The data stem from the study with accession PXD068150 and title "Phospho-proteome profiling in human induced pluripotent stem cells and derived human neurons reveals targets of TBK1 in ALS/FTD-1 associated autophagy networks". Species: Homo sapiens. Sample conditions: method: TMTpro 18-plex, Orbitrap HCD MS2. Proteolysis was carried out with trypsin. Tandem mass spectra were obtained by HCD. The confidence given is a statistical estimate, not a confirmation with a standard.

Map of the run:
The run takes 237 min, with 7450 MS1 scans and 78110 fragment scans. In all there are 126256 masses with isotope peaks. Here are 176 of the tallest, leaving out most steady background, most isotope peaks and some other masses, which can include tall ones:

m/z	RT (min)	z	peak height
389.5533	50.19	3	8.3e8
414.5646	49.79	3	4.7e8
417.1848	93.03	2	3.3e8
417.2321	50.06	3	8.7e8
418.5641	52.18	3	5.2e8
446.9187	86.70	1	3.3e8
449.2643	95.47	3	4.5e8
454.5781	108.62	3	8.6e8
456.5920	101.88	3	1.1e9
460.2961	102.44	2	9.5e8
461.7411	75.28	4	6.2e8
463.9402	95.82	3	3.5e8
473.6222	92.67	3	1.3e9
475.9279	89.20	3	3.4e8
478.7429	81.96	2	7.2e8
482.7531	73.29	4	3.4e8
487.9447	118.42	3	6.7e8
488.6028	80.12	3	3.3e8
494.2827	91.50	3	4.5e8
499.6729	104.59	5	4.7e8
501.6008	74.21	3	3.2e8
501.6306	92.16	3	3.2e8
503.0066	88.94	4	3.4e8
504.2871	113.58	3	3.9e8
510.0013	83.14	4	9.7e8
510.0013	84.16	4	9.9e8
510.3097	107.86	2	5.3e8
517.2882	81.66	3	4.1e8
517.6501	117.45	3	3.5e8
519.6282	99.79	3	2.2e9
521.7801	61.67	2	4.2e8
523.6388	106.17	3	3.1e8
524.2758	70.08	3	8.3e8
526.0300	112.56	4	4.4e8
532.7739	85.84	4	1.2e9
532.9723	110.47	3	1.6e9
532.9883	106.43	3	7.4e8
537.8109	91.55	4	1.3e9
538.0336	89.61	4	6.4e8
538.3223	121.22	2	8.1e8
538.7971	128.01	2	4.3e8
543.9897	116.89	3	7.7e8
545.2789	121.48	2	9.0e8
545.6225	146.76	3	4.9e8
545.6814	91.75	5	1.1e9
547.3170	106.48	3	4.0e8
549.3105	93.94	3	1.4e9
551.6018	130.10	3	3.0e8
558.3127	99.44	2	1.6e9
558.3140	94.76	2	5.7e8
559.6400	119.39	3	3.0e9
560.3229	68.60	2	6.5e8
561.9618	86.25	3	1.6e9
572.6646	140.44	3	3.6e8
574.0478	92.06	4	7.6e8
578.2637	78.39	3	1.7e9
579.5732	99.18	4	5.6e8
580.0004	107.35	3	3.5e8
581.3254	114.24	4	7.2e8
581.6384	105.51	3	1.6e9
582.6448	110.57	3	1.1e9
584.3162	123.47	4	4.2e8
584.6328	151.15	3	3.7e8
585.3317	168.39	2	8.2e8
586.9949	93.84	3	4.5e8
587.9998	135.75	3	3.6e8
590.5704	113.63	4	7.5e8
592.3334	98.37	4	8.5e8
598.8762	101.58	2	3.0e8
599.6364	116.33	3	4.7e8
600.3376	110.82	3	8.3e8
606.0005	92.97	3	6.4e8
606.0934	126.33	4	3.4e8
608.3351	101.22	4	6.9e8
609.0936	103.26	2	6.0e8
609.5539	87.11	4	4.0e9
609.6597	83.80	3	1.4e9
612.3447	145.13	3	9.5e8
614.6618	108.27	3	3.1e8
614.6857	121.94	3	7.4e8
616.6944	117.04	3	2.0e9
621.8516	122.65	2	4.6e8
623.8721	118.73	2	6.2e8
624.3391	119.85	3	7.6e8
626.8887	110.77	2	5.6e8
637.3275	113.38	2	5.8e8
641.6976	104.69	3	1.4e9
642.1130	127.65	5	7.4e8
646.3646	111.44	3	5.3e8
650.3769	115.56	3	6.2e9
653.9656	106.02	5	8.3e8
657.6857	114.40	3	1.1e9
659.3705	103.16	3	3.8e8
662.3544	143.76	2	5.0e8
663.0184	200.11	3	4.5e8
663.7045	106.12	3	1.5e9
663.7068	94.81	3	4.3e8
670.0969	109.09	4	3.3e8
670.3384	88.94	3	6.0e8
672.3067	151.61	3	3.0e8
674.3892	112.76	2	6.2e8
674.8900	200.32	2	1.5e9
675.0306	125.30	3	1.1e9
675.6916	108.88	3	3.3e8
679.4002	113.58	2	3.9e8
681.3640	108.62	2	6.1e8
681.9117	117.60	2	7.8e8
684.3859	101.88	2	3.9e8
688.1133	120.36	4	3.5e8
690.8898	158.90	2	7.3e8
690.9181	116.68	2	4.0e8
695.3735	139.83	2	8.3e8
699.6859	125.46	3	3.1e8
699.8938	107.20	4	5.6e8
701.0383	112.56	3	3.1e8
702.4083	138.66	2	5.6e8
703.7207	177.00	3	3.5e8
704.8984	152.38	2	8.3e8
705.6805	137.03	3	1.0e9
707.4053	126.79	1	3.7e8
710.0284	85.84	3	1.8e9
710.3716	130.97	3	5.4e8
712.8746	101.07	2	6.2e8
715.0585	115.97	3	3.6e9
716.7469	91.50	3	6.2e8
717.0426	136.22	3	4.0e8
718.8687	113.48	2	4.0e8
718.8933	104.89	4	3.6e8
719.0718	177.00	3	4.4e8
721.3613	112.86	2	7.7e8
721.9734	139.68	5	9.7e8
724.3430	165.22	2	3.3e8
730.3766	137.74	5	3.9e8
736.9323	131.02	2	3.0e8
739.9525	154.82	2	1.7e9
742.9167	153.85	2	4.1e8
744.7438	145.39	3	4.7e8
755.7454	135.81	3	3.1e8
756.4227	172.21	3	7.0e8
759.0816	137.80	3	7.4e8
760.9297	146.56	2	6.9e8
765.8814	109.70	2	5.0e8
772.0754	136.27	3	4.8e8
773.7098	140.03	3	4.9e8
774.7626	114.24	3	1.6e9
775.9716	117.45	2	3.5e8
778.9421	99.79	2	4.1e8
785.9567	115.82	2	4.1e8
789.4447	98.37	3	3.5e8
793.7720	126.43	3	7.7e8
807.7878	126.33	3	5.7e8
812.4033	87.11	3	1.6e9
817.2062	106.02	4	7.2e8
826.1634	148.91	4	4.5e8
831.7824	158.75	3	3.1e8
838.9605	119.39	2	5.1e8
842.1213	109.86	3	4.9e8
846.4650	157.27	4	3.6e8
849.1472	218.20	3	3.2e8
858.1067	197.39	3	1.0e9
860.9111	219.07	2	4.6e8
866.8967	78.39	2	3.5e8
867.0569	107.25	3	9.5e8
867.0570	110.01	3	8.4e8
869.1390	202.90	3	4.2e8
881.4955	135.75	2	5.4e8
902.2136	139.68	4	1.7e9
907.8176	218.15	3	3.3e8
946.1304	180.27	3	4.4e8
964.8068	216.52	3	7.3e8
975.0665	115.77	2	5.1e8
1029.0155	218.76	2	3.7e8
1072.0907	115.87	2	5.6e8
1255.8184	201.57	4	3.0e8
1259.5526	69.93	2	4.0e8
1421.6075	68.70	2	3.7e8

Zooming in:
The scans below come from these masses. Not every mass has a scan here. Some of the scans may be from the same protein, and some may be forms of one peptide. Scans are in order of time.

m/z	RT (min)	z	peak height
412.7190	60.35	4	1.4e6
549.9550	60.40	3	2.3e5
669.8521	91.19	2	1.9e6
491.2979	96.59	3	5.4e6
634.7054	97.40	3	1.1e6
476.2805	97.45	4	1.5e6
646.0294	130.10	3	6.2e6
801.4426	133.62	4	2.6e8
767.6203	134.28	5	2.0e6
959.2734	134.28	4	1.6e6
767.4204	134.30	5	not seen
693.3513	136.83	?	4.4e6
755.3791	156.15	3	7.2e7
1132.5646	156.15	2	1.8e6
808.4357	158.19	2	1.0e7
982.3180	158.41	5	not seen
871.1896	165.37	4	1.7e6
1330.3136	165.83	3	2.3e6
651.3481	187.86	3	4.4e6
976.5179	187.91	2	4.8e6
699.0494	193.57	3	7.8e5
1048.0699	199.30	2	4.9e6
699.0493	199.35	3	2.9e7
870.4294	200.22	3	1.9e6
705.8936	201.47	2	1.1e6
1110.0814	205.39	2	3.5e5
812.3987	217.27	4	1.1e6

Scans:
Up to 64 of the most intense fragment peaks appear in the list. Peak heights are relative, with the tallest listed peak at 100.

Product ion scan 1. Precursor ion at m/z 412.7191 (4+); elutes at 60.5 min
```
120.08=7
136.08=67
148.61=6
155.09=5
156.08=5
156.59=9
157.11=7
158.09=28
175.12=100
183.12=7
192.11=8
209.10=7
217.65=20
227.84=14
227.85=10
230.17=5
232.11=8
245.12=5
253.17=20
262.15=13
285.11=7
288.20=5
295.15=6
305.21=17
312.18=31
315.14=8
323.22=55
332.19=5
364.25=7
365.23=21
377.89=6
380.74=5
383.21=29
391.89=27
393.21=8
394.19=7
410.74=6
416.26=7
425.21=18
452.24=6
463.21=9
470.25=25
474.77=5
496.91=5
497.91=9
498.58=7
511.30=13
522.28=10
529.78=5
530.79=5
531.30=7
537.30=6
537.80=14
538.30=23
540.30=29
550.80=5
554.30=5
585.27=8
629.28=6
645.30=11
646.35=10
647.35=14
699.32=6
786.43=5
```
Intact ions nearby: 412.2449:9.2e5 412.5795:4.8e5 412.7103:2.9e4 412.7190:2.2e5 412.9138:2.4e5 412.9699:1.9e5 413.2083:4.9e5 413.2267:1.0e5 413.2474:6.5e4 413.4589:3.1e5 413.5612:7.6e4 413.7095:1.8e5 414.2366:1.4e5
Ranking:
1) (tmtpro)-RRQEEGYYSR - 99%
From: Afadin (AFDN, P55196)
Fragment annotation: [(136.08, "immonium Y"), (157.11, "y1-H2O+"), (158.09, "y1-NH3+"), (175.12, "y1+"), (245.12, "y2-NH3+"), (262.15, "y2+"), (305.21, "intact tag"), (425.21, "y3+"), (522.28, "b6-NH3++"), (530.79, "b6++"), (585.27, "y9-H2O++"), (645.30, "y5+")]

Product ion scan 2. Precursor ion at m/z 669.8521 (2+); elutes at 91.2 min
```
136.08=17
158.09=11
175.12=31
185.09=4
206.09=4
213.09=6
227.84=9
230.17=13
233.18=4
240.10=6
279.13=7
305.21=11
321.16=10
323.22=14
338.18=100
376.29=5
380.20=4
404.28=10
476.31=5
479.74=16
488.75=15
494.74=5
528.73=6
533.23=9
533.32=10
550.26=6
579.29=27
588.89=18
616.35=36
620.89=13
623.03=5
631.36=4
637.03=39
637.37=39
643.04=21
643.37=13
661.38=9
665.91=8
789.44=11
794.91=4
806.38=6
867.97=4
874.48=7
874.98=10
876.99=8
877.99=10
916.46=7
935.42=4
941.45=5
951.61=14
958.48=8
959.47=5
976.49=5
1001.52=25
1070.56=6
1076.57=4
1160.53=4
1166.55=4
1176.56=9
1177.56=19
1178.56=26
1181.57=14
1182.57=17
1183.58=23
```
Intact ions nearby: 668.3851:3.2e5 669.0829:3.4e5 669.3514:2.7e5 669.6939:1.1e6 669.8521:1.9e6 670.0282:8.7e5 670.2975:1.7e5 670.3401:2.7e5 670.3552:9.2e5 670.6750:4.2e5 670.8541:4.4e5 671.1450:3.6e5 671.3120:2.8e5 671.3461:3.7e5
Ranking:
1) (tmtpro)-VEQQPDYR - 99%
From: Afadin (AFDN, P55196)
Fragment annotation: [(136.08, "immonium Y"), (158.09, "y1-NH3+"), (175.12, "y1+"), (305.21, "intact tag"), (321.16, "y2-NH3+"), (338.18, "y2+"), (376.29, "a1+"), (404.28, "b1+"), (533.23, "y4-NH3+"), (533.32, "b2+"), (550.26, "y4+"), (643.37, "b3-H2O+"), (661.38, "b3+"), (789.44, "b4+"), (806.38, "y6+"), (935.42, "y7+"), (1001.52, "b6+")]

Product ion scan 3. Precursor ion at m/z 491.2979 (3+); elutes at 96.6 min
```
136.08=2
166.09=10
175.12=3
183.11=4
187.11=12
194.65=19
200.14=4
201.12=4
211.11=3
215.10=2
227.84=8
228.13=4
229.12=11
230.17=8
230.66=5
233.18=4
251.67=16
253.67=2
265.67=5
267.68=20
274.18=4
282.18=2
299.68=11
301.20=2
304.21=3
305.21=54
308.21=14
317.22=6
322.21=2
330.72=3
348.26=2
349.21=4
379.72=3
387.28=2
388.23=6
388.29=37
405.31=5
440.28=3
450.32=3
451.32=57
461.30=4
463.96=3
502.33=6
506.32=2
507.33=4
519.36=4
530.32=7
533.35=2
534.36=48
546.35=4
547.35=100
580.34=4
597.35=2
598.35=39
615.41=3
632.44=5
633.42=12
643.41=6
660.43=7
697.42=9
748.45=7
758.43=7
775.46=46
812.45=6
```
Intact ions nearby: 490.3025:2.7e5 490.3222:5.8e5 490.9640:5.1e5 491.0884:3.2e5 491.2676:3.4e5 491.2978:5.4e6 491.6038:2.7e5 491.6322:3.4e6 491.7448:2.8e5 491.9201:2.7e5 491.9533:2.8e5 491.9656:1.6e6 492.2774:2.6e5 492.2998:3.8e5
Ranking:
1) K(tmtpro)NLDVM(ox)K(tmtpro) - 60%
2) (tmtpro)-KNLDVM(ox)K(tmtpro) - 10%
From: Nucleolar protein 56 (NOP56, O00567), if the peptide is right
Fragment annotation for the leading candidate: [(187.11, "int. DV-CO"), (200.14, "int. NL-CO"), (201.12, "int. LD-CO"), (215.10, "int. DV"), (228.13, "int. NL"), (229.12, "int. LD"), (265.67, "b2-NH3++"), (267.68, "y2-CH4SO++"), (274.18, "b2++"), (299.68, "y2++"), (305.21, "intact tag"), (317.22, "y3-CH4SO++"), (322.21, "b3-NH3++"), (330.72, "b3++"), (349.21, "y3++"), (379.72, "b4-NH3++"), (388.23, "b4++"), (405.31, "a1+"), (451.32, "y1+"), (519.36, "a2+"), (530.32, "b2-NH3+"), (534.36, "y2-CH4SO+"), (547.35, "b2+"), (580.34, "y2-H2O+"), (598.35, "y2+"), (632.44, "a3+"), (633.42, "y3-CH4SO+"), (643.41, "b3-NH3+"), (660.43, "b3+"), (697.42, "y3+"), (748.45, "y4-CH4SO+"), (758.43, "b4-NH3+"), (775.46, "b4+"), (812.45, "y4+")]

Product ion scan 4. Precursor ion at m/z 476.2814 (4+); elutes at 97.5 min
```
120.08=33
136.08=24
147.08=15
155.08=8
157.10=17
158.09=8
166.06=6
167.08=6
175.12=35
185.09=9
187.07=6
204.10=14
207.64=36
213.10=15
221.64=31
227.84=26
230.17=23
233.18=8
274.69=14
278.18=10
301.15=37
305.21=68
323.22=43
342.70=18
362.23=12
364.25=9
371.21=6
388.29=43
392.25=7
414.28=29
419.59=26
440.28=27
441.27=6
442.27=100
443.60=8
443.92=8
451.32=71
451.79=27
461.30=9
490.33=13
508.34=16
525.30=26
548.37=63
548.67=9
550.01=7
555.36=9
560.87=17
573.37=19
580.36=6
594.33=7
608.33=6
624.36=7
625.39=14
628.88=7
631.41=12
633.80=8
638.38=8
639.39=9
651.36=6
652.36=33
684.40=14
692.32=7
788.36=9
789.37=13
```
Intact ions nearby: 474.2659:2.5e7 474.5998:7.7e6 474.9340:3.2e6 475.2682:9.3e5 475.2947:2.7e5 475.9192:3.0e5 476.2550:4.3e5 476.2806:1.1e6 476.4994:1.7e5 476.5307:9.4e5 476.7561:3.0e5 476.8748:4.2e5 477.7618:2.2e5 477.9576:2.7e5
Ranking:
1) (tmtpro)-HLEGK(tmtpro)T(ph)PK(tmtpro) - 99%
From: Afadin (AFDN, P55196)
Fragment annotation: [(221.64, "b1++"), (274.69, "y2++"), (278.18, "b2++"), (305.21, "intact tag"), (342.70, "b3++"), (371.21, "b4++"), (414.28, "a1+"), (442.27, "b1+"), (451.32, "y1+"), (451.79, "p-H3PO4++++"), (548.37, "y2+"), (555.36, "b2+"), (560.87, "y5-H3PO4++"), (625.39, "y6-H3PO4++"), (628.88, "b6-H3PO4++"), (631.41, "y3-H3PO4+"), (684.40, "b3+")]

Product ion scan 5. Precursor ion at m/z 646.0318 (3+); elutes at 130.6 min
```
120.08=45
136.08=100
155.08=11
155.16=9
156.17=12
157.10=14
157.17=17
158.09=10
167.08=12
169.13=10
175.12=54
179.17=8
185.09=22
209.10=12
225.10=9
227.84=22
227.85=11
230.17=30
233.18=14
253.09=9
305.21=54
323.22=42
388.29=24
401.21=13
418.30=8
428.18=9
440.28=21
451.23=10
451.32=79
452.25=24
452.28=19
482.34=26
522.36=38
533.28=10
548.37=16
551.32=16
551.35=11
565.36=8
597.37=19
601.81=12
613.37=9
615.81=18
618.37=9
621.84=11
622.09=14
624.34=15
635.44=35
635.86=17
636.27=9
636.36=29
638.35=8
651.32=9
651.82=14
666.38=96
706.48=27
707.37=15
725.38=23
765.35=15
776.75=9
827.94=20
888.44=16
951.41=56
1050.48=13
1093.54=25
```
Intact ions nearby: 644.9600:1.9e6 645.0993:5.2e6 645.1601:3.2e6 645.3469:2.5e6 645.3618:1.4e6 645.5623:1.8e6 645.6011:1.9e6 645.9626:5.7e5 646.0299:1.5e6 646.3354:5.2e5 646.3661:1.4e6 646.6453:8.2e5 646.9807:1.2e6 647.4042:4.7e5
Ranking:
1) (tmtpro)-FVDPSQDHALAK(tmtpro) - 99%
From: Afadin (AFDN, P55196)
Fragment annotation: [(120.08, "immonium F"), (305.21, "intact tag"), (428.18, "int. DPSQ"), (451.32, "y1+"), (452.28, "b1+"), (522.36, "y2+"), (551.35, "b2+"), (615.81, "b8++"), (635.44, "y3+"), (635.86, "y9++"), (636.27, "int. PSQDHA"), (651.32, "b9++"), (666.38, "b3+"), (706.48, "y4+"), (1093.54, "b7+")]

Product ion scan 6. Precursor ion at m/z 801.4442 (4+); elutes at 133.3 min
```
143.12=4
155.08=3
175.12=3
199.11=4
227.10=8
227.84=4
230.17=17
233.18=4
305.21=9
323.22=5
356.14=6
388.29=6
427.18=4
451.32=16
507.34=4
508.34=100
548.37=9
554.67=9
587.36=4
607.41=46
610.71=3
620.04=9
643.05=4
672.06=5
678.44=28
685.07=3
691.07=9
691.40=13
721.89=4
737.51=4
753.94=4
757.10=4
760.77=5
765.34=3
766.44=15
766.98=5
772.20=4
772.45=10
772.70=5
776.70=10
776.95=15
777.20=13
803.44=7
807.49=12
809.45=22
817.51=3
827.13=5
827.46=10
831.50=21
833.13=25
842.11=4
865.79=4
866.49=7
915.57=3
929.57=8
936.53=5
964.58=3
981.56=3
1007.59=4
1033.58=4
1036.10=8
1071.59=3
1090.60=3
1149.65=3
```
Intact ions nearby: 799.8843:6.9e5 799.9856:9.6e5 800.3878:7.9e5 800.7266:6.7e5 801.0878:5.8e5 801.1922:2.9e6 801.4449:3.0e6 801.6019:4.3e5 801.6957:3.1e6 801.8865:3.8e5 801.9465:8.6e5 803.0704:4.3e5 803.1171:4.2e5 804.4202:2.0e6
Ranking:
1) (tmtpro)-K(tmtpro)FSK(tmtpro)EEPVS(ph)SGPEEAVGK(tmtpro) via the M+1 peak - 60%
2) (tmtpro)-K(tmtpro)FSK(tmtpro)EEPVSS(ph)GPEEAVGK(tmtpro) via the M+1 peak - 40%
From: Nucleolar protein 56 (NOP56, O00567)
Fragment annotation for the leading candidate: [(155.08, "int. GP"), (199.11, "int. EP-CO"), (227.10, "int. EP"), (305.21, "intact tag"), (356.14, "int. EEP"), (427.18, "int. PEEA"), (451.32, "y1+"), (508.34, "y2+"), (554.67, "b6+++"), (607.41, "y3+"), (620.04, "b8+++"), (678.44, "y4+"), (721.89, "y12-H3PO4++"), (737.51, "b1+"), (766.98, "b5++"), (776.70, "p-H3PO4++++"), (776.95, "p-H3PO4++++ 13C"), (777.20, "p-H3PO4++++ 13C2"), (807.49, "y5+"), (831.50, "b6++"), (842.11, "b14+++"), (865.79, "b15+++"), (929.57, "b8++"), (936.53, "y6+"), (1007.59, "b10-H3PO4++"), (1033.58, "y7+"), (1036.10, "b11-H3PO4++"), (1090.60, "y8+")]

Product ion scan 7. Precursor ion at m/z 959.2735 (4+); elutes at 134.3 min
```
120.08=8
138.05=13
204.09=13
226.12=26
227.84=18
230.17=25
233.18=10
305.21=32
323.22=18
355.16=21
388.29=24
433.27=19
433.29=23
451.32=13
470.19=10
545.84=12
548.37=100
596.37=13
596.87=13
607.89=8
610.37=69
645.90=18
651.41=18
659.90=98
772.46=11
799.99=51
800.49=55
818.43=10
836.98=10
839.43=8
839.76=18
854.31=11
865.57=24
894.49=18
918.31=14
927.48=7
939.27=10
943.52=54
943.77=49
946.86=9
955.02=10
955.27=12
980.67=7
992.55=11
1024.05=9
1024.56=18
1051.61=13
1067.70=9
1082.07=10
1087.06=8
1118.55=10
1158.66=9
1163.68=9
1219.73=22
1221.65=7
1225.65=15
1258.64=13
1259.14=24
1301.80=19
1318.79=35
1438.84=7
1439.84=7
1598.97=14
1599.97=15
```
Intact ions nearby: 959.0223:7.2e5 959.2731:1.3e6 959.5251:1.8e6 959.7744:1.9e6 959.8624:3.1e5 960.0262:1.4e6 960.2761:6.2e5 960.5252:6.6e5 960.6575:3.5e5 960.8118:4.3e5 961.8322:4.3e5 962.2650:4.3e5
Ranking:
1) (tmtpro)-QK(tmtpro)PQEVPQEN(deam)GM(ox)EDPSISFSK(tmtpro)PK(tmtpro) - 99%
From: Nucleolar protein 56 (NOP56, O00567)
Fragment annotation: [(120.08, "immonium F"), (226.12, "int. PQ"), (305.21, "intact tag"), (355.16, "int. PQE"), (433.27, "b1+"), (433.29, "b2++"), (451.32, "y1+"), (470.19, "int. PQEN(deam)"), (545.84, "b4++"), (548.37, "y2+"), (607.89, "y5++"), (610.37, "b5++"), (651.41, "y6++"), (659.90, "b6++"), (772.46, "b8++"), (799.99, "y9++"), (800.49, "y9++ 13C"), (836.98, "b9++"), (839.43, "y17+++"), (839.76, "y17+++ 13C"), (865.57, "b2+"), (894.49, "b10++"), (955.02, "p-NH3++++"), (955.27, "p-NH3++++ 13C"), (980.67, "y3+"), (1024.05, "y13++"), (1024.56, "y13++ 13C"), (1067.70, "y4+"), (1118.55, "b14++"), (1219.73, "b5+"), (1258.64, "y17++"), (1259.14, "y17++ 13C"), (1301.80, "y6+"), (1318.79, "b6+"), (1598.97, "y9+"), (1599.97, "y9+ 13C")]

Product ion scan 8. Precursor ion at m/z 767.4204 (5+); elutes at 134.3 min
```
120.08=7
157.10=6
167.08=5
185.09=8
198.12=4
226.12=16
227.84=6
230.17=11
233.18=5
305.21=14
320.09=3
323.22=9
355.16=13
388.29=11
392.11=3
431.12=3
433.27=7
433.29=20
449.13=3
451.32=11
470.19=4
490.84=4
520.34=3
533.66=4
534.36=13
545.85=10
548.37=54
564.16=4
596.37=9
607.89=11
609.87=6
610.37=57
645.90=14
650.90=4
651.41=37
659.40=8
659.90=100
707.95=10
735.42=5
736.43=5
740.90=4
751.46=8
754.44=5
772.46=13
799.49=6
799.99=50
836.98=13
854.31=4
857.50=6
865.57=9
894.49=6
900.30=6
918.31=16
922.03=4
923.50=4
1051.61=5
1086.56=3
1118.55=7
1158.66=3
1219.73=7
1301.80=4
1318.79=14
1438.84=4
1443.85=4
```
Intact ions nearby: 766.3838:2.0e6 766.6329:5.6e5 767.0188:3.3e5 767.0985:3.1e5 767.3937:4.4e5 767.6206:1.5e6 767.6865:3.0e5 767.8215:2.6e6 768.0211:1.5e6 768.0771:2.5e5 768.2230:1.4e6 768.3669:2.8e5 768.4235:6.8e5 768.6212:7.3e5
Relative to scan 7, this peptide measures about 1.00 Da lighter. Shared peaks include that scan's b8++, b9++, y1+, y2+, y5++, y6+, y6++ and y9++.
Ranking:
1) (tmtpro)-QK(tmtpro)PQEVPQENGM(ox)EDPSISFSK(tmtpro)PK(tmtpro) - 99%
From: Nucleolar protein 56 (NOP56, O00567)
Fragment annotation: [(120.08, "immonium F"), (157.10, "int. PS-CO"), (167.08, "int. PS-H2O"), (185.09, "int. PS"), (198.12, "int. PQ-CO"), (226.12, "int. PQ"), (305.21, "intact tag"), (355.16, "int. PQE"), (392.11, "int. M(ox)ED"), (433.27, "b1+"), (433.29, "b2++"), (449.13, "int. GM(ox)ED"), (451.32, "y1+"), (490.84, "y3++"), (520.34, "int. SK(tmtpro)"), (533.66, "y9+++"), (534.36, "y4++"), (545.85, "b4++"), (548.37, "y2+"), (607.89, "y5++"), (610.37, "b5++"), (650.90, "b6-H2O++"), (651.41, "y6++"), (659.90, "b6++"), (707.95, "y7++"), (751.46, "y8++"), (754.44, "int. SFSK(tmtpro)"), (772.46, "b8++"), (799.99, "y9++"), (836.98, "b9++"), (857.50, "y10++"), (865.57, "b2+"), (922.03, "y11++"), (1219.73, "b5+"), (1301.80, "y6+"), (1318.79, "b6+")]

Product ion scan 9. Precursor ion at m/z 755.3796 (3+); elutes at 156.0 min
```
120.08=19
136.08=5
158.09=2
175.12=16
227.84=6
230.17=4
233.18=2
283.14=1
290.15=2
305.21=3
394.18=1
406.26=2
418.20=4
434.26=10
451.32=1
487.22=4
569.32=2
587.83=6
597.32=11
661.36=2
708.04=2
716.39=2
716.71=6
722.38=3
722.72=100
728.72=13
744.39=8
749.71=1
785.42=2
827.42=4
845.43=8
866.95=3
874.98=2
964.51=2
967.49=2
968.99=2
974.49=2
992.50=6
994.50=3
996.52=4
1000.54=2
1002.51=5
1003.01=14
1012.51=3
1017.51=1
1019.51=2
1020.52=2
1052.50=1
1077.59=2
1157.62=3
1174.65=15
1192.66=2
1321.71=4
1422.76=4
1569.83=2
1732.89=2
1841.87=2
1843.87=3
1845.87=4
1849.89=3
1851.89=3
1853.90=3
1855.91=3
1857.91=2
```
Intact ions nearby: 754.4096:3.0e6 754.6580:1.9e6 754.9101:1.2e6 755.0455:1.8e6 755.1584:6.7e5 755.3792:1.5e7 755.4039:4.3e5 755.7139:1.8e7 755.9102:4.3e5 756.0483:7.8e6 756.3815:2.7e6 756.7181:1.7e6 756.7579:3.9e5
Ranking:
1) (tmtpro)-EYFTFPASK(tmtpro)S(ph)QDR - 95%
2) (tmtpro)-EYFTFPAS(ph)K(tmtpro)SQDR - 5%
From: Afadin (AFDN, P55196)
Fragment annotation for the leading candidate: [(120.08, "immonium F"), (136.08, "immonium Y"), (158.09, "y1-NH3+"), (175.12, "y1+"), (290.15, "y2+"), (305.21, "intact tag"), (406.26, "a1+"), (418.20, "y3+"), (434.26, "b1+"), (487.22, "y4-H3PO4+"), (569.32, "a2+"), (587.83, "y8-H3PO4++"), (597.32, "b2+"), (661.36, "y9-H3PO4++"), (716.39, "a3+"), (722.72, "p-H3PO4+++"), (744.39, "b3+"), (749.71, "p-NH3+++"), (785.42, "y11-H3PO4++"), (827.42, "b4-H2O+"), (845.43, "b4+"), (866.95, "y12-H3PO4++"), (874.98, "b10-H3PO4++"), (964.51, "a5+"), (974.49, "b5-H2O+"), (992.50, "b5+"), (996.52, "b12-H3PO4++"), (1017.51, "y5+"), (1077.59, "y7-H3PO4+"), (1174.65, "y8-H3PO4+"), (1321.71, "y9-H3PO4+"), (1422.76, "y10-H3PO4+"), (1569.83, "y11-H3PO4+"), (1732.89, "y12-H3PO4+")]

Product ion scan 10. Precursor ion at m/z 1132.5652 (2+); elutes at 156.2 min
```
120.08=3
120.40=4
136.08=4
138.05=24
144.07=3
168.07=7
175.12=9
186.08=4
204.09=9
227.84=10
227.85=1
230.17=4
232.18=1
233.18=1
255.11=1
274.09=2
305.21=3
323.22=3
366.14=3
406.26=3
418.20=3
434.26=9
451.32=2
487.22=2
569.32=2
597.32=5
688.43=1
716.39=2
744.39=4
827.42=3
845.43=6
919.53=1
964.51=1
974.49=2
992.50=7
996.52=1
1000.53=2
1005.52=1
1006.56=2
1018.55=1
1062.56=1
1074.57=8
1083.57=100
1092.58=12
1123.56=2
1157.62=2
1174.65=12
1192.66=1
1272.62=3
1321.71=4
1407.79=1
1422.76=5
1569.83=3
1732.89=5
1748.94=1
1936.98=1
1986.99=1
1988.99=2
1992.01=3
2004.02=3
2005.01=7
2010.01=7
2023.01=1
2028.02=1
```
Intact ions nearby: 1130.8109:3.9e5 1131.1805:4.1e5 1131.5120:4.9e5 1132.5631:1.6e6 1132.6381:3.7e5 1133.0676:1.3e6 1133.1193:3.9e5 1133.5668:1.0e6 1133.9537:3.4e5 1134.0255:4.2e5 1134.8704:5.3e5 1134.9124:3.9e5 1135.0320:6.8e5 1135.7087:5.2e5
Same neutral mass as scan 9, in a different charge state and at about the same time. The peaks in common include scan 9's b1+, b2+, b3+, b4+, b5+, y1+ and y3+.
Ranking:
1) (tmtpro)-EYFTFPASK(tmtpro)S(ph)QDR - 98%
From: Afadin (AFDN, P55196)
Fragment annotation: [(120.08, "immonium F"), (136.08, "immonium Y"), (175.12, "y1+"), (305.21, "intact tag"), (406.26, "a1+"), (418.20, "y3+"), (434.26, "b1+"), (487.22, "y4-H3PO4+"), (569.32, "a2+"), (597.32, "b2+"), (688.43, "int. PASK(tmtpro)"), (716.39, "a3+"), (744.39, "b3+"), (827.42, "b4-H2O+"), (845.43, "b4+"), (919.53, "y5-H3PO4+"), (964.51, "a5+"), (974.49, "b5-H2O+"), (992.50, "b5+"), (996.52, "b12-H3PO4++"), (1006.56, "y6-H3PO4+"), (1083.57, "p-H3PO4++"), (1123.56, "p-H2O++"), (1174.65, "y8-H3PO4+"), (1272.62, "y8+"), (1321.71, "y9-H3PO4+"), (1422.76, "y10-H3PO4+"), (1569.83, "y11-H3PO4+"), (1732.89, "y12-H3PO4+"), (1748.94, "b10-H3PO4+")]

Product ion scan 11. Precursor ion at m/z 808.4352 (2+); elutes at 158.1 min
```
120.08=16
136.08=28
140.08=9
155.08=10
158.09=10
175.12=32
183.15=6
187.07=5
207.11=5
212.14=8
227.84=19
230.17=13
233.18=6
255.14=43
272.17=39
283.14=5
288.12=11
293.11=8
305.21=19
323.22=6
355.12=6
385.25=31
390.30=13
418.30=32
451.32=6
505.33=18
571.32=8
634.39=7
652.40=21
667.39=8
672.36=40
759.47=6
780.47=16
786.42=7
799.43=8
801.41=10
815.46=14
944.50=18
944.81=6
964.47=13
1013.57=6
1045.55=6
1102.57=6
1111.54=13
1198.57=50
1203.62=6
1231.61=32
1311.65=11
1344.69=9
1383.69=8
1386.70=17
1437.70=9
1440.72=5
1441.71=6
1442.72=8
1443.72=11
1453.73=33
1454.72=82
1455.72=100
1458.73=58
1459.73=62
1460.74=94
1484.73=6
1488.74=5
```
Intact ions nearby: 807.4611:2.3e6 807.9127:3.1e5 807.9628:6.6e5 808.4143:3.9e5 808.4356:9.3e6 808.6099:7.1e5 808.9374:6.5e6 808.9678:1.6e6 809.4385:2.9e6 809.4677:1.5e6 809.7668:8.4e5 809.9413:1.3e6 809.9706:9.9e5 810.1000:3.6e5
Ranking:
1) (tmtpro)-LSFYETGEIPR - 99%
From: Nucleolar protein 56 (NOP56, O00567)
Fragment annotation: [(120.08, "immonium F"), (136.08, "immonium Y"), (158.09, "y1-NH3+"), (175.12, "y1+"), (187.07, "int. GE"), (255.14, "y2-NH3+"), (272.17, "y2+"), (288.12, "int. ETG"), (293.11, "int. YE"), (305.21, "intact tag"), (385.25, "y3+"), (390.30, "a1+"), (418.30, "b1+"), (505.33, "b2+"), (571.32, "y5+"), (634.39, "b3-H2O+"), (652.40, "b3+"), (672.36, "y6+"), (799.43, "p-H2O++"), (801.41, "y7+"), (815.46, "b4+"), (944.50, "b5+"), (964.47, "y8+"), (1045.55, "b6+"), (1102.57, "b7+"), (1111.54, "y9+"), (1198.57, "y10+"), (1203.62, "a8+"), (1231.61, "b8+"), (1344.69, "b9+")]

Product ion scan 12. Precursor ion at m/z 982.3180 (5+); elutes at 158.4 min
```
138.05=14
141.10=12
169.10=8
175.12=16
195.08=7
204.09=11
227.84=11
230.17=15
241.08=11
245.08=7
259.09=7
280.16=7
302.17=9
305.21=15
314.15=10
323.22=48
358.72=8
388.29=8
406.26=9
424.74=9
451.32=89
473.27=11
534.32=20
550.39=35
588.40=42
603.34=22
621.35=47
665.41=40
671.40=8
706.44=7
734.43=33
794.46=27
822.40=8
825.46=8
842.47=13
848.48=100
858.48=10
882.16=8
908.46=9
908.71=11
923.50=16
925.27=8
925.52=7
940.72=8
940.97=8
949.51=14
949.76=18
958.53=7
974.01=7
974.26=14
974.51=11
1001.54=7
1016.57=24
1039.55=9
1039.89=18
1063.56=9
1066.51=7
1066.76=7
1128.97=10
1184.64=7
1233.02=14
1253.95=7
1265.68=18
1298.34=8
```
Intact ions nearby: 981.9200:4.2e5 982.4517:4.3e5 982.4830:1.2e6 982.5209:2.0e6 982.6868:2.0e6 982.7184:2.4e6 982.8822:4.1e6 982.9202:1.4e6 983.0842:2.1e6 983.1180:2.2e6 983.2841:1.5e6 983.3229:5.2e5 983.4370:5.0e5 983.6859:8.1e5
Ranking:
1) (tmtpro)-TQSLNPAPFS(ph)PLTAQQM(ox)K(tmtpro)PEK(tmtpro)PS(ph)TLQRPQETVIR - 40%
2) (tmtpro)-TQSLNPAPFS(ph)PLT(ph)AQQM(ox)K(tmtpro)PEK(tmtpro)PSTLQRPQETVIR - 20%
3) (tmtpro)-TQSLNPAPFS(ph)PLTAQQM(ox)K(tmtpro)PEK(tmtpro)PST(ph)LQRPQETVIR - 20%
From: Afadin (AFDN, P55196), if the peptide is right
Fragment annotation for the leading candidate: [(175.12, "y1+"), (305.21, "intact tag"), (406.26, "b1+"), (534.32, "b2+"), (603.34, "b3-H2O+"), (621.35, "b3+"), (706.44, "a4+"), (734.43, "b4+"), (842.47, "y7+"), (848.48, "b5+"), (1016.57, "b7+")]

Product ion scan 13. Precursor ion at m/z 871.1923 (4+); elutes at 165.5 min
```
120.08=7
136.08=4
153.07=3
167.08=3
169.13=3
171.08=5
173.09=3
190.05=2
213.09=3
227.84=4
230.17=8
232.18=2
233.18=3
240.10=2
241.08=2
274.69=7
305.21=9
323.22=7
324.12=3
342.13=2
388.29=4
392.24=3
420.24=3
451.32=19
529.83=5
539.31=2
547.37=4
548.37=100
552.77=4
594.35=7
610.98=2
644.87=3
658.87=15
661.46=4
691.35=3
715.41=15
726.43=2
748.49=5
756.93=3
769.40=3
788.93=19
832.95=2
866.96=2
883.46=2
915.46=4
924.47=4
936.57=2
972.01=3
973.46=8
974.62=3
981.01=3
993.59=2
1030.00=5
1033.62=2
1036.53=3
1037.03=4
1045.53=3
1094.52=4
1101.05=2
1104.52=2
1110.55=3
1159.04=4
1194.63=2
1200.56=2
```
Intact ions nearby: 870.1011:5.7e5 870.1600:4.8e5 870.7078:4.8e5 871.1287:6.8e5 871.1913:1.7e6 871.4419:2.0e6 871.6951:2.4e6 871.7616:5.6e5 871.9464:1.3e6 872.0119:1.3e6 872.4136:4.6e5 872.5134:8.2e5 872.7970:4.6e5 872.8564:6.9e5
Ranking:
1) (tmtpro)-SFSK(tmtpro)EELM(ox)SS(ph)DLEETAGSTSIPK(tmtpro) - 50%
2) (tmtpro)-SFSK(tmtpro)EELM(ox)S(ph)SDLEETAGSTSIPK(tmtpro) - 50%
From: Nucleolar protein 56 (NOP56, O00567)
Fragment annotation for the leading candidate: [(120.08, "immonium F"), (173.09, "int. TA"), (274.69, "y2++"), (305.21, "intact tag"), (392.24, "b1+"), (451.32, "y1+"), (529.83, "b4++"), (539.31, "b2+"), (548.37, "y2+"), (594.35, "b5++"), (658.87, "b6++"), (661.46, "y3+"), (715.41, "b7++"), (748.49, "y4+"), (788.93, "b8++"), (866.96, "b10-H3PO4++"), (924.47, "b11-H3PO4++"), (936.57, "y6+"), (973.46, "b11++"), (981.01, "b12-H3PO4++"), (993.59, "y7+"), (1030.00, "b12++"), (1045.53, "b13-H3PO4++"), (1094.52, "b13++"), (1159.04, "b14++"), (1200.56, "b15-H2O++")]

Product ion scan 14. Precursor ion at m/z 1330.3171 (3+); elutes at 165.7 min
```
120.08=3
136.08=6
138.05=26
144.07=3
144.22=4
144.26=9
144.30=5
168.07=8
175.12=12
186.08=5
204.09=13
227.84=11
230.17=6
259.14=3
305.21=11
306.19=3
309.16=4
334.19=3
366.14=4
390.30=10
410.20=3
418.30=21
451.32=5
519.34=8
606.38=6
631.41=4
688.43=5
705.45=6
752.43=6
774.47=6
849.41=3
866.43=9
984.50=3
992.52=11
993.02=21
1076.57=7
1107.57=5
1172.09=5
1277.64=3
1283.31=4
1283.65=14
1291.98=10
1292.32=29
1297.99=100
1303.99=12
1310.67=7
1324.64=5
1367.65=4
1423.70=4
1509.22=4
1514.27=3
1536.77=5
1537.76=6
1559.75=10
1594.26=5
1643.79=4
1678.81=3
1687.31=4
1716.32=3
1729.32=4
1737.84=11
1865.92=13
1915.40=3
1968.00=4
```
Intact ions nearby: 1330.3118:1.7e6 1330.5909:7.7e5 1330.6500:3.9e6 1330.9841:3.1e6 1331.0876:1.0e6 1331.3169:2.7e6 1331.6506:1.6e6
Ranking:
1) (tmtpro)-ITSVS(ph)TGNLC(cam)TEEQTPPPRPEAYPIPTQTYTR - 50%
2) (tmtpro)-ITSVSTGNLC(cam)TEEQT(ph)PPPRPEAYPIPTQTYTR - 20%
3) (tmtpro)-ITSVSTGNLC(cam)T(ph)EEQTPPPRPEAYPIPTQTYTR - 10%
4) (tmtpro)-ITSVST(ph)GNLC(cam)TEEQTPPPRPEAYPIPTQTYTR - 10%
From: Afadin (AFDN, P55196)
Fragment annotation for the leading candidate: [(136.08, "immonium Y"), (175.12, "y1+"), (259.14, "y2-NH3+"), (305.21, "intact tag"), (390.30, "a1+"), (418.30, "b1+"), (519.34, "b2+"), (606.38, "b3+"), (705.45, "b4+"), (774.47, "b5-H3PO4+"), (849.41, "y7-NH3+"), (866.43, "y7+"), (992.52, "y17++"), (993.02, "y17++ 13C"), (1076.57, "y9+"), (1310.67, "y11+"), (1324.64, "p-NH3+++"), (1536.77, "y13+"), (1537.76, "y13+ 13C"), (1716.32, "b28-H2O++")]

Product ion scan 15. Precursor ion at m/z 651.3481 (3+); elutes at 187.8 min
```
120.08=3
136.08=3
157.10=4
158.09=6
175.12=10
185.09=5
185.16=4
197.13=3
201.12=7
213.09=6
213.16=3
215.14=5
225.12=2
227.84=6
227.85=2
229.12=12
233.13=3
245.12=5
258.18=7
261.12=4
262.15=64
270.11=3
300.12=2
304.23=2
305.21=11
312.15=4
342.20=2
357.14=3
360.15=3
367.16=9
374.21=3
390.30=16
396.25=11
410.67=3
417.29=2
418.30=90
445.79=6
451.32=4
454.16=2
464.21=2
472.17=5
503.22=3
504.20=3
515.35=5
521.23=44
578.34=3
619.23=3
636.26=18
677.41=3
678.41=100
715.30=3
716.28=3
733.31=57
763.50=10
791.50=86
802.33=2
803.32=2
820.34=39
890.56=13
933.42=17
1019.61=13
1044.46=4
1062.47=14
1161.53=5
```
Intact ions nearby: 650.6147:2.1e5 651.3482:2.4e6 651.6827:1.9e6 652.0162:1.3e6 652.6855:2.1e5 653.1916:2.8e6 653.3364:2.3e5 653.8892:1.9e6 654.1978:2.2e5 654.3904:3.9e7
Ranking:
1) (tmtpro)-LPYLVELSPDGSDSR - 99%
From: a variant or close relative of Afadin (AFDN, P55196)
Fragment annotation: [(136.08, "immonium Y"), (157.10, "int. SP-CO"), (158.09, "y1-NH3+"), (175.12, "y1+"), (185.09, "int. SP"), (185.16, "int. LV-CO"), (201.12, "int. LS"), (213.09, "int. PD"), (213.16, "int. LV"), (229.12, "int. VE"), (233.13, "int. PY-CO"), (245.12, "y2-NH3+"), (261.12, "int. PY"), (262.15, "y2+"), (270.11, "int. PDG"), (300.12, "int. SPD"), (305.21, "intact tag"), (342.20, "int. LVE"), (357.14, "int. SPDG"), (360.15, "y3-NH3+"), (367.16, "y7++"), (374.21, "int. PYL"), (390.30, "a1+"), (410.67, "y8++"), (418.30, "b1+"), (464.21, "y4+"), (472.17, "int. PDGSD"), (503.22, "y5-H2O+"), (504.20, "y5-NH3+"), (515.35, "b2+"), (521.23, "y5+"), (619.23, "y6-NH3+"), (636.26, "y6+"), (678.41, "b3+"), (715.30, "y7-H2O+"), (716.28, "y7-NH3+"), (733.31, "y7+"), (763.50, "a4+"), (791.50, "b4+"), (802.33, "y8-H2O+"), (803.32, "y8-NH3+"), (820.34, "y8+"), (890.56, "b5+"), (933.42, "y9+"), (1019.61, "b6+"), (1044.46, "y10-H2O+"), (1062.47, "y10+"), (1161.53, "y11+")]

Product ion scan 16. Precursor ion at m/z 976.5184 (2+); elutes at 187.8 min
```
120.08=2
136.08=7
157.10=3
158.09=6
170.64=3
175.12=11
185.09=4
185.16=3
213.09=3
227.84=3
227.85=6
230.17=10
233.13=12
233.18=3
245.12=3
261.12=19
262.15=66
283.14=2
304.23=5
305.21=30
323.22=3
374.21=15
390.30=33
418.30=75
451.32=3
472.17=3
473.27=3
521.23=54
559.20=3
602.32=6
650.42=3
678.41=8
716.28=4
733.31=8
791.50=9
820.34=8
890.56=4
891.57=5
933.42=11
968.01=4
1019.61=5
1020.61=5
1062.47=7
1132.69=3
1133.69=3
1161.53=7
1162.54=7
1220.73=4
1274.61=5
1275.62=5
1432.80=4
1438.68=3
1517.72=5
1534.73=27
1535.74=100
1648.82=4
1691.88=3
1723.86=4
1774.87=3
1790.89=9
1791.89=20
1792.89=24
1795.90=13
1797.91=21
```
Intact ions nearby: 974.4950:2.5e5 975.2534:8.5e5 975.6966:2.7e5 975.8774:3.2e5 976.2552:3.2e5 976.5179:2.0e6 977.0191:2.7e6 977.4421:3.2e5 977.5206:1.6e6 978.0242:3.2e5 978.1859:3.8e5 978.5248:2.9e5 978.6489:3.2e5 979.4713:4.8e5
Same neutral mass as scan 15, in a different charge state and at about the same time. Recurring here: scan 15's y1+, y2+, y5+, y7+, y8+, y9+, y10+ and y11+.
Ranking:
1) (tmtpro)-LPYLVELSPDGSDSR - 99%
From: a variant or close relative of Afadin (AFDN, P55196)
Fragment annotation: [(136.08, "immonium Y"), (157.10, "int. SP-CO"), (158.09, "y1-NH3+"), (175.12, "y1+"), (185.09, "int. SP"), (213.09, "int. PD"), (233.13, "int. PY-CO"), (245.12, "y2-NH3+"), (261.12, "int. PY"), (262.15, "y2+"), (305.21, "intact tag"), (374.21, "int. PYL"), (390.30, "a1+"), (418.30, "b1+"), (472.17, "int. PDGSD"), (473.27, "int. PYLV"), (521.23, "y5+"), (559.20, "int. PDGSDS"), (602.32, "int. PYLVE"), (650.42, "a3+"), (678.41, "b3+"), (716.28, "y7-NH3+"), (733.31, "y7+"), (791.50, "b4+"), (820.34, "y8+"), (890.56, "b5+"), (933.42, "y9+"), (1019.61, "b6+"), (1020.61, "b6+ 13C"), (1062.47, "y10+"), (1132.69, "b7+"), (1133.69, "b7+ 13C"), (1161.53, "y11+"), (1162.54, "y11+ 13C"), (1274.61, "y12+"), (1275.62, "y12+ 13C"), (1534.73, "y14+")]

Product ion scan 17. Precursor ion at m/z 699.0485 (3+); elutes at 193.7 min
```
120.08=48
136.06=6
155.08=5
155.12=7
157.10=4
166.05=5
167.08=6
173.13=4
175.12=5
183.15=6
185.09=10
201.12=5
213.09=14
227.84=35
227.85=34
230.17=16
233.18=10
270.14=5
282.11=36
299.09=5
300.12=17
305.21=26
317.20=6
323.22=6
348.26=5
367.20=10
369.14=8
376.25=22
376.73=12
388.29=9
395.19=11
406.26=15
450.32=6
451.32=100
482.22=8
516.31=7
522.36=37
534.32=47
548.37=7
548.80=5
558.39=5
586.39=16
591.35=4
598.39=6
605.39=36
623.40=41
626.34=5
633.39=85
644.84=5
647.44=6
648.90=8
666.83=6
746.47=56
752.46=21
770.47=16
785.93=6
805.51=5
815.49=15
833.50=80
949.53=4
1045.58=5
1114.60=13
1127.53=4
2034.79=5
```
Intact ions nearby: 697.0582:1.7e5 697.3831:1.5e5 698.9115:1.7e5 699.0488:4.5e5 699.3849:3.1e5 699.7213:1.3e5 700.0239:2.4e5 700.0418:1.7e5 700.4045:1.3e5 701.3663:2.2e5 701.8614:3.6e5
Ranking:
1) (tmtpro)-TQVLSPDS(ph)LFTAK(tmtpro) - 95%
From: Afadin (AFDN, P55196)
Fragment annotation: [(120.08, "immonium F"), (157.10, "int. SP-CO"), (167.08, "int. SP-H2O"), (173.13, "int. LS-CO"), (185.09, "int. SP"), (201.12, "int. LS"), (213.09, "int. PD"), (282.11, "int. SPD-H2O"), (300.12, "int. SPD"), (305.21, "intact tag"), (376.73, "y4-H2O++"), (406.26, "b1+"), (451.32, "y1+"), (516.31, "b2-H2O+"), (522.36, "y2+"), (534.32, "b2+"), (605.39, "a3+"), (623.40, "y3+"), (626.34, "y9-H3PO4++"), (633.39, "b3+"), (746.47, "b4+"), (752.46, "y4-H2O+"), (770.47, "y4+"), (805.51, "a5+"), (815.49, "b5-H2O+"), (833.50, "b5+"), (1045.58, "b7+"), (1114.60, "b8-H3PO4+")]

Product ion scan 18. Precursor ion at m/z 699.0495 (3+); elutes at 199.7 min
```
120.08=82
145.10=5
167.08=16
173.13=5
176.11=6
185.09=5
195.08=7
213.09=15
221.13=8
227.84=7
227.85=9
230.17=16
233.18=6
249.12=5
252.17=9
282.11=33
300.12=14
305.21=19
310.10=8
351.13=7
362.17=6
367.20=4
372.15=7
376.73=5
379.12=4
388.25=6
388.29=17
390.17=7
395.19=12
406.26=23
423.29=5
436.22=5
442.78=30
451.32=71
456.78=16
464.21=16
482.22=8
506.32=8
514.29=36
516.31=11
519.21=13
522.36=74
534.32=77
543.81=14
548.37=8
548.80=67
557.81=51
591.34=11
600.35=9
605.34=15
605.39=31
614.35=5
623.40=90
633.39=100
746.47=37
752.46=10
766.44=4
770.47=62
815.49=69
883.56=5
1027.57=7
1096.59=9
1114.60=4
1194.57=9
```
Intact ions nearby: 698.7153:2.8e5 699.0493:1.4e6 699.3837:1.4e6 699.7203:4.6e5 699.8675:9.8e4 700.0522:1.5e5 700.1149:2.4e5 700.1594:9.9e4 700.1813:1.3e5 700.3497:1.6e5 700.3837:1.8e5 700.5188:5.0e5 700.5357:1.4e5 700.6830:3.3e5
The same precursor as scan 17, but 6 min later. A modification may sit on another residue here, which would move the fragments between the two sites. The peaks in common include scan 17's b1+, b2+, b3+, b4+, y1+, y2+, y3+ and y4+.
Ranking:
1) (tmtpro)-TQVLS(ph)PDSLFTAK(tmtpro) - 99%
From: Afadin (AFDN, P55196)
Fragment annotation: [(120.08, "immonium F"), (185.09, "int. PD-CO"), (213.09, "int. PD"), (221.13, "int. FT-CO"), (249.12, "int. FT"), (282.11, "int. PDS-H2O"), (300.12, "int. PDS"), (305.21, "intact tag"), (376.73, "y4-H2O++"), (406.26, "b1+"), (451.32, "y1+"), (506.32, "a2+"), (516.31, "b2-H2O+"), (522.36, "y2+"), (534.32, "b2+"), (605.39, "a3+"), (623.40, "y3+"), (633.39, "b3+"), (746.47, "b4+"), (752.46, "y4-H2O+"), (770.47, "y4+"), (815.49, "b5-H3PO4+"), (883.56, "y5+"), (1027.57, "b7-H3PO4+"), (1114.60, "b8-H3PO4+"), (1194.57, "b8-H2O+")]

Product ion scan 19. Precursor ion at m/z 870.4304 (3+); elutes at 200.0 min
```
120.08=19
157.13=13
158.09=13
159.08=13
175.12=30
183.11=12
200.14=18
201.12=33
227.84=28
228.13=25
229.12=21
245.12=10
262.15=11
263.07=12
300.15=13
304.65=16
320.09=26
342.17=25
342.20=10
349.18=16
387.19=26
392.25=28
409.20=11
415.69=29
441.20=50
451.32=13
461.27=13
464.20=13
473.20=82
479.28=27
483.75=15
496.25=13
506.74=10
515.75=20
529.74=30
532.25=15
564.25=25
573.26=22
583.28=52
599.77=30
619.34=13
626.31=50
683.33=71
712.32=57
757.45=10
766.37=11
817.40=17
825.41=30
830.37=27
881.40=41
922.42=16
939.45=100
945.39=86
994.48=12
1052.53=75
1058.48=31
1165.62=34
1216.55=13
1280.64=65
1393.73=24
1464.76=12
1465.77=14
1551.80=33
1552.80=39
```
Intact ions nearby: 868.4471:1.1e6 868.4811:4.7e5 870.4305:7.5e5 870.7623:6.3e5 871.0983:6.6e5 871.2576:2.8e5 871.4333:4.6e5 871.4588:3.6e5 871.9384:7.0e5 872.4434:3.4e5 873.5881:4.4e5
Ranking:
1) (tmtpro)-SSM(ox)GM(ox)DISAIDLINIESFSSR - 99%
From: Nucleolar protein 56 (NOP56, O00567)
Fragment annotation: [(120.08, "immonium F"), (158.09, "y1-NH3+"), (159.08, "int. SA"), (175.12, "y1+"), (183.11, "int. IS-H2O"), (200.14, "int. IN-CO"), (201.12, "int. IS"), (228.13, "int. IN"), (229.12, "int. DI"), (245.12, "y2-NH3+"), (262.15, "y2+"), (263.07, "int. M(ox)D"), (300.15, "int. AID"), (320.09, "int. GM(ox)D"), (342.20, "int. IDL"), (349.18, "y3+"), (387.19, "int. DISA"), (392.25, "b1+"), (461.27, "b2-H2O+"), (479.28, "b2+"), (496.25, "y4+"), (583.28, "y5+"), (619.34, "b4-CH4SO+"), (626.31, "b3+"), (683.33, "b4+"), (712.32, "y6+"), (766.37, "b5-CH4SO+"), (825.41, "y7+"), (830.37, "b5+"), (881.40, "b6-CH4SO+"), (922.42, "y8-NH3+"), (939.45, "y8+"), (945.39, "b6+"), (994.48, "b7-CH4SO+"), (1052.53, "y9+"), (1058.48, "b7+"), (1165.62, "y10+"), (1216.55, "b9+"), (1280.64, "y11+"), (1393.73, "y12+"), (1464.76, "y13+"), (1465.77, "y13+ 13C"), (1551.80, "y14+"), (1552.80, "y14+ 13C")]

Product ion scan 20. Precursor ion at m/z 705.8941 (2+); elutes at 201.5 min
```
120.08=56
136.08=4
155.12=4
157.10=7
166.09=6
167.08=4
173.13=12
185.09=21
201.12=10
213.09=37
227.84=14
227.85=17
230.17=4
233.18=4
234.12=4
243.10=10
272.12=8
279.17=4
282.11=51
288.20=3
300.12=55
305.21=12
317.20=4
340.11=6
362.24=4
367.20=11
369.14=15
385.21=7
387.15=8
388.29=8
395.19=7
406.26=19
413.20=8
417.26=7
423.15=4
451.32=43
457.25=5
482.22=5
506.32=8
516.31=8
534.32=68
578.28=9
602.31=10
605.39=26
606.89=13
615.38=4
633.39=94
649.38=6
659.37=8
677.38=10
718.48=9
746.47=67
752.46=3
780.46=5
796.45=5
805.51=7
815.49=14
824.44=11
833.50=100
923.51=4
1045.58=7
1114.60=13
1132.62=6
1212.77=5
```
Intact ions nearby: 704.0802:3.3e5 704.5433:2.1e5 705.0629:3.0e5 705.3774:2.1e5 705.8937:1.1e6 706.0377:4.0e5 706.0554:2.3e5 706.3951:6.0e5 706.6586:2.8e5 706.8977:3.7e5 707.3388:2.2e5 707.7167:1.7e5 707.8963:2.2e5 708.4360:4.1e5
Relative to scan 17, this peptide measures about 684.35 Da lighter. The peaks in common include scan 17's b1+, b2+, b3+, b4+, b5+ and b7+.
Ranking:
1) (tmtpro)-TQVLSPDSLF - 99%
From: Afadin (AFDN, P55196)
Fragment annotation: [(120.08, "immonium F"), (157.10, "int. SP-CO"), (166.09, "y1+"), (167.08, "int. SP-H2O"), (173.13, "int. LS-CO"), (185.09, "int. SP"), (201.12, "int. LS"), (213.09, "int. PD"), (279.17, "y2+"), (282.11, "int. SPD-H2O"), (300.12, "int. SPD"), (305.21, "intact tag"), (387.15, "int. SPDS"), (406.26, "b1+"), (413.20, "int. LSPD"), (506.32, "a2+"), (516.31, "b2-H2O+"), (534.32, "b2+"), (578.28, "y5+"), (605.39, "a3+"), (615.38, "b3-H2O+"), (633.39, "b3+"), (718.48, "a4+"), (746.47, "b4+"), (805.51, "a5+"), (815.49, "b5-H2O+"), (833.50, "b5+"), (1045.58, "b7+"), (1114.60, "b8-H2O+"), (1132.62, "b8+")]

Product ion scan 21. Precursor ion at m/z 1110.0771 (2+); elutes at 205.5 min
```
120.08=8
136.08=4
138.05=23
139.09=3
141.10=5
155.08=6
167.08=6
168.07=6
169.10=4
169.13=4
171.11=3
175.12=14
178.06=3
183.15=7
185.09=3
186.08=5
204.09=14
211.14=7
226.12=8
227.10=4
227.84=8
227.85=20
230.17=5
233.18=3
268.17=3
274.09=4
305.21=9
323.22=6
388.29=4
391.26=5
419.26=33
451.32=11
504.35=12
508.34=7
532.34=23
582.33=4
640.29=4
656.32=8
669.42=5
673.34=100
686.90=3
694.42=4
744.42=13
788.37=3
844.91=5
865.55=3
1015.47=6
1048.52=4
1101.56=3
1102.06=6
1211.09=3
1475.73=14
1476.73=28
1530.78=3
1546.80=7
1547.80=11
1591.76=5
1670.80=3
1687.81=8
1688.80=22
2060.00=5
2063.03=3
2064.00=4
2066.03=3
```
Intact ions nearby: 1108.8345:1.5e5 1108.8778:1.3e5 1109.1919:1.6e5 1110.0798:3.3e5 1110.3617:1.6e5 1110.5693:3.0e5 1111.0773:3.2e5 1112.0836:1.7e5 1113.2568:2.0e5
Ranking:
1) (tmtpro)-NIPN(deam)GLQEFLDPLC(cam)QR - 85%
From: Afadin (AFDN, P55196)
Fragment annotation: [(120.08, "immonium F"), (171.11, "int. GL"), (175.12, "y1+"), (183.15, "int. IP-CO"), (211.14, "int. IP"), (305.21, "intact tag"), (391.26, "a1+"), (419.26, "b1+"), (504.35, "a2+"), (532.34, "b2+"), (640.29, "int. PN(deam)GLQE"), (656.32, "y5-NH3+"), (673.34, "y5+"), (744.42, "b4+"), (788.37, "y6+"), (1048.52, "y8+"), (1101.56, "p-NH3++"), (1102.06, "p-NH3++ 13C"), (1475.73, "y12+"), (1546.80, "b11+"), (1547.80, "b11+ 13C"), (1687.81, "y14+")]

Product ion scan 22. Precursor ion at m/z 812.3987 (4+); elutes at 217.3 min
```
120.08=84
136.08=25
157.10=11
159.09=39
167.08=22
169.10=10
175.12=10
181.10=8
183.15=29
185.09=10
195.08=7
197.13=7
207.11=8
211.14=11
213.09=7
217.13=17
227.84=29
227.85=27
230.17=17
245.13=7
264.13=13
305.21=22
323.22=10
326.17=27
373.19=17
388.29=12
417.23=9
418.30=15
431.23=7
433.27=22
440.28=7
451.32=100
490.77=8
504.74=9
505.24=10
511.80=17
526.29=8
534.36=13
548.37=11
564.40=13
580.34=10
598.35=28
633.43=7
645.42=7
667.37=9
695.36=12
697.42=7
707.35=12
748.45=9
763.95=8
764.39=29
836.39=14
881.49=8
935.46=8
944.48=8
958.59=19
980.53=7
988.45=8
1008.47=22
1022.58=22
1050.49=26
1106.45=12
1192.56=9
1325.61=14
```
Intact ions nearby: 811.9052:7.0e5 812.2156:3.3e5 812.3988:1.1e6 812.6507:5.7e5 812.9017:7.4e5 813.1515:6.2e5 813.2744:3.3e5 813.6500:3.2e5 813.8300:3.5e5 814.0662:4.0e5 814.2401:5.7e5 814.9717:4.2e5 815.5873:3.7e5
Ranking:
1) (tmtpro)-QFDS(ph)PM(ox)PSPFQGGSFTLPLDVM(ox)K(tmtpro) - 90%
From: Microtubule-associated protein 2 (MAP2, P11137)
Fragment annotation: [(120.08, "immonium F"), (305.21, "intact tag"), (326.17, "int. PLD"), (373.19, "int. PFQ"), (433.27, "b1+"), (451.32, "y1+"), (511.80, "y6++"), (534.36, "y2-CH4SO+"), (580.34, "b2+"), (598.35, "y2+"), (633.43, "y3-CH4SO+"), (667.37, "a3+"), (695.36, "b3+"), (697.42, "y3+"), (748.45, "y4-CH4SO+"), (764.39, "b4-H3PO4+"), (958.59, "y6-CH4SO+"), (1008.47, "b6-H3PO4+"), (1022.58, "y6+"), (1106.45, "b6+"), (1192.56, "b8-H3PO4+"), (1325.61, "y21-NH3++")]

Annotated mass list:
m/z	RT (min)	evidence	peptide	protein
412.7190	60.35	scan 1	(tmtpro)-RRQEEGYYSR	AFDN
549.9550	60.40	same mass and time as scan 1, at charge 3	(tmtpro)-RRQEEGYYSR	AFDN
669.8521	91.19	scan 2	(tmtpro)-VEQQPDYR	AFDN
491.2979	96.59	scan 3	K(tmtpro)NLDVM(ox)K(tmtpro) (uncertain)	NOP56, if the peptide is right
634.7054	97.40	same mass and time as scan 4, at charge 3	(tmtpro)-HLEGK(tmtpro)T(ph)PK(tmtpro)	AFDN
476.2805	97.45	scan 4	(tmtpro)-HLEGK(tmtpro)T(ph)PK(tmtpro)	AFDN
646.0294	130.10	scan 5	(tmtpro)-FVDPSQDHALAK(tmtpro)	AFDN
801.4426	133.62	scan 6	(tmtpro)-K(tmtpro)FSK(tmtpro)EEPVS(ph)SGPEEAVGK(tmtpro) via the M+1 peak (site uncertain)	NOP56
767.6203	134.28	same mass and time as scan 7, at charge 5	(tmtpro)-QK(tmtpro)PQEVPQEN(deam)GM(ox)EDPSISFSK(tmtpro)PK(tmtpro)	NOP56
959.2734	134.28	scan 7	(tmtpro)-QK(tmtpro)PQEVPQEN(deam)GM(ox)EDPSISFSK(tmtpro)PK(tmtpro)	NOP56
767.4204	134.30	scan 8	(tmtpro)-QK(tmtpro)PQEVPQENGM(ox)EDPSISFSK(tmtpro)PK(tmtpro)	NOP56
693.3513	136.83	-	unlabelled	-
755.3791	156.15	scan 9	(tmtpro)-EYFTFPASK(tmtpro)S(ph)QDR (site uncertain)	AFDN
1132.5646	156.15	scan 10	(tmtpro)-EYFTFPASK(tmtpro)S(ph)QDR	AFDN
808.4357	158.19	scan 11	(tmtpro)-LSFYETGEIPR	NOP56
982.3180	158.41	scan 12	(tmtpro)-TQSLNPAPFS(ph)PLTAQQM(ox)K(tmtpro)PEK(tmtpro)PS(ph)TLQRPQETVIR (only a guess)	AFDN, if the peptide is right
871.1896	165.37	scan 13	(tmtpro)-SFSK(tmtpro)EELM(ox)SS(ph)DLEETAGSTSIPK(tmtpro) (site uncertain)	NOP56
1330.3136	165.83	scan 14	(tmtpro)-ITSVS(ph)TGNLC(cam)TEEQTPPPRPEAYPIPTQTYTR (site uncertain)	AFDN
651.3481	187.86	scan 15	(tmtpro)-LPYLVELSPDGSDSR	a variant or close relative of AFDN
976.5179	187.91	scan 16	(tmtpro)-LPYLVELSPDGSDSR	a variant or close relative of AFDN
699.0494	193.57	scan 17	(tmtpro)-TQVLSPDS(ph)LFTAK(tmtpro)	AFDN
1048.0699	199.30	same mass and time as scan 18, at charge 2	(tmtpro)-TQVLS(ph)PDSLFTAK(tmtpro)	AFDN
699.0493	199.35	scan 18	(tmtpro)-TQVLS(ph)PDSLFTAK(tmtpro)	AFDN
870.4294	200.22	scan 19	(tmtpro)-SSM(ox)GM(ox)DISAIDLINIESFSSR	NOP56
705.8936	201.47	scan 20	(tmtpro)-TQVLSPDSLF	AFDN
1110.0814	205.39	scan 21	(tmtpro)-NIPN(deam)GLQEFLDPLC(cam)QR	AFDN
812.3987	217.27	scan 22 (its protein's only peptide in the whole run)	(tmtpro)-QFDS(ph)PM(ox)PSPFQGGSFTLPLDVM(ox)K(tmtpro)	MAP2 (rests on one peptide)

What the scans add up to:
- Scans 1, 2, 4, 5, 9, 10, 14, 15, 16, 17, 18, 20 and 21: 10 peptides of Afadin (AFDN, P55196) or of its close relatives. Scan 12 may belong here too.
- Scans 6, 7, 8, 11, 13 and 19: 5 peptides of Nucleolar protein 56 (NOP56, O00567). These scans cover residues 250-270, 405-415, 485-507, 511-533 and 561-578 of its 594 residues. Scan 3 may belong here too.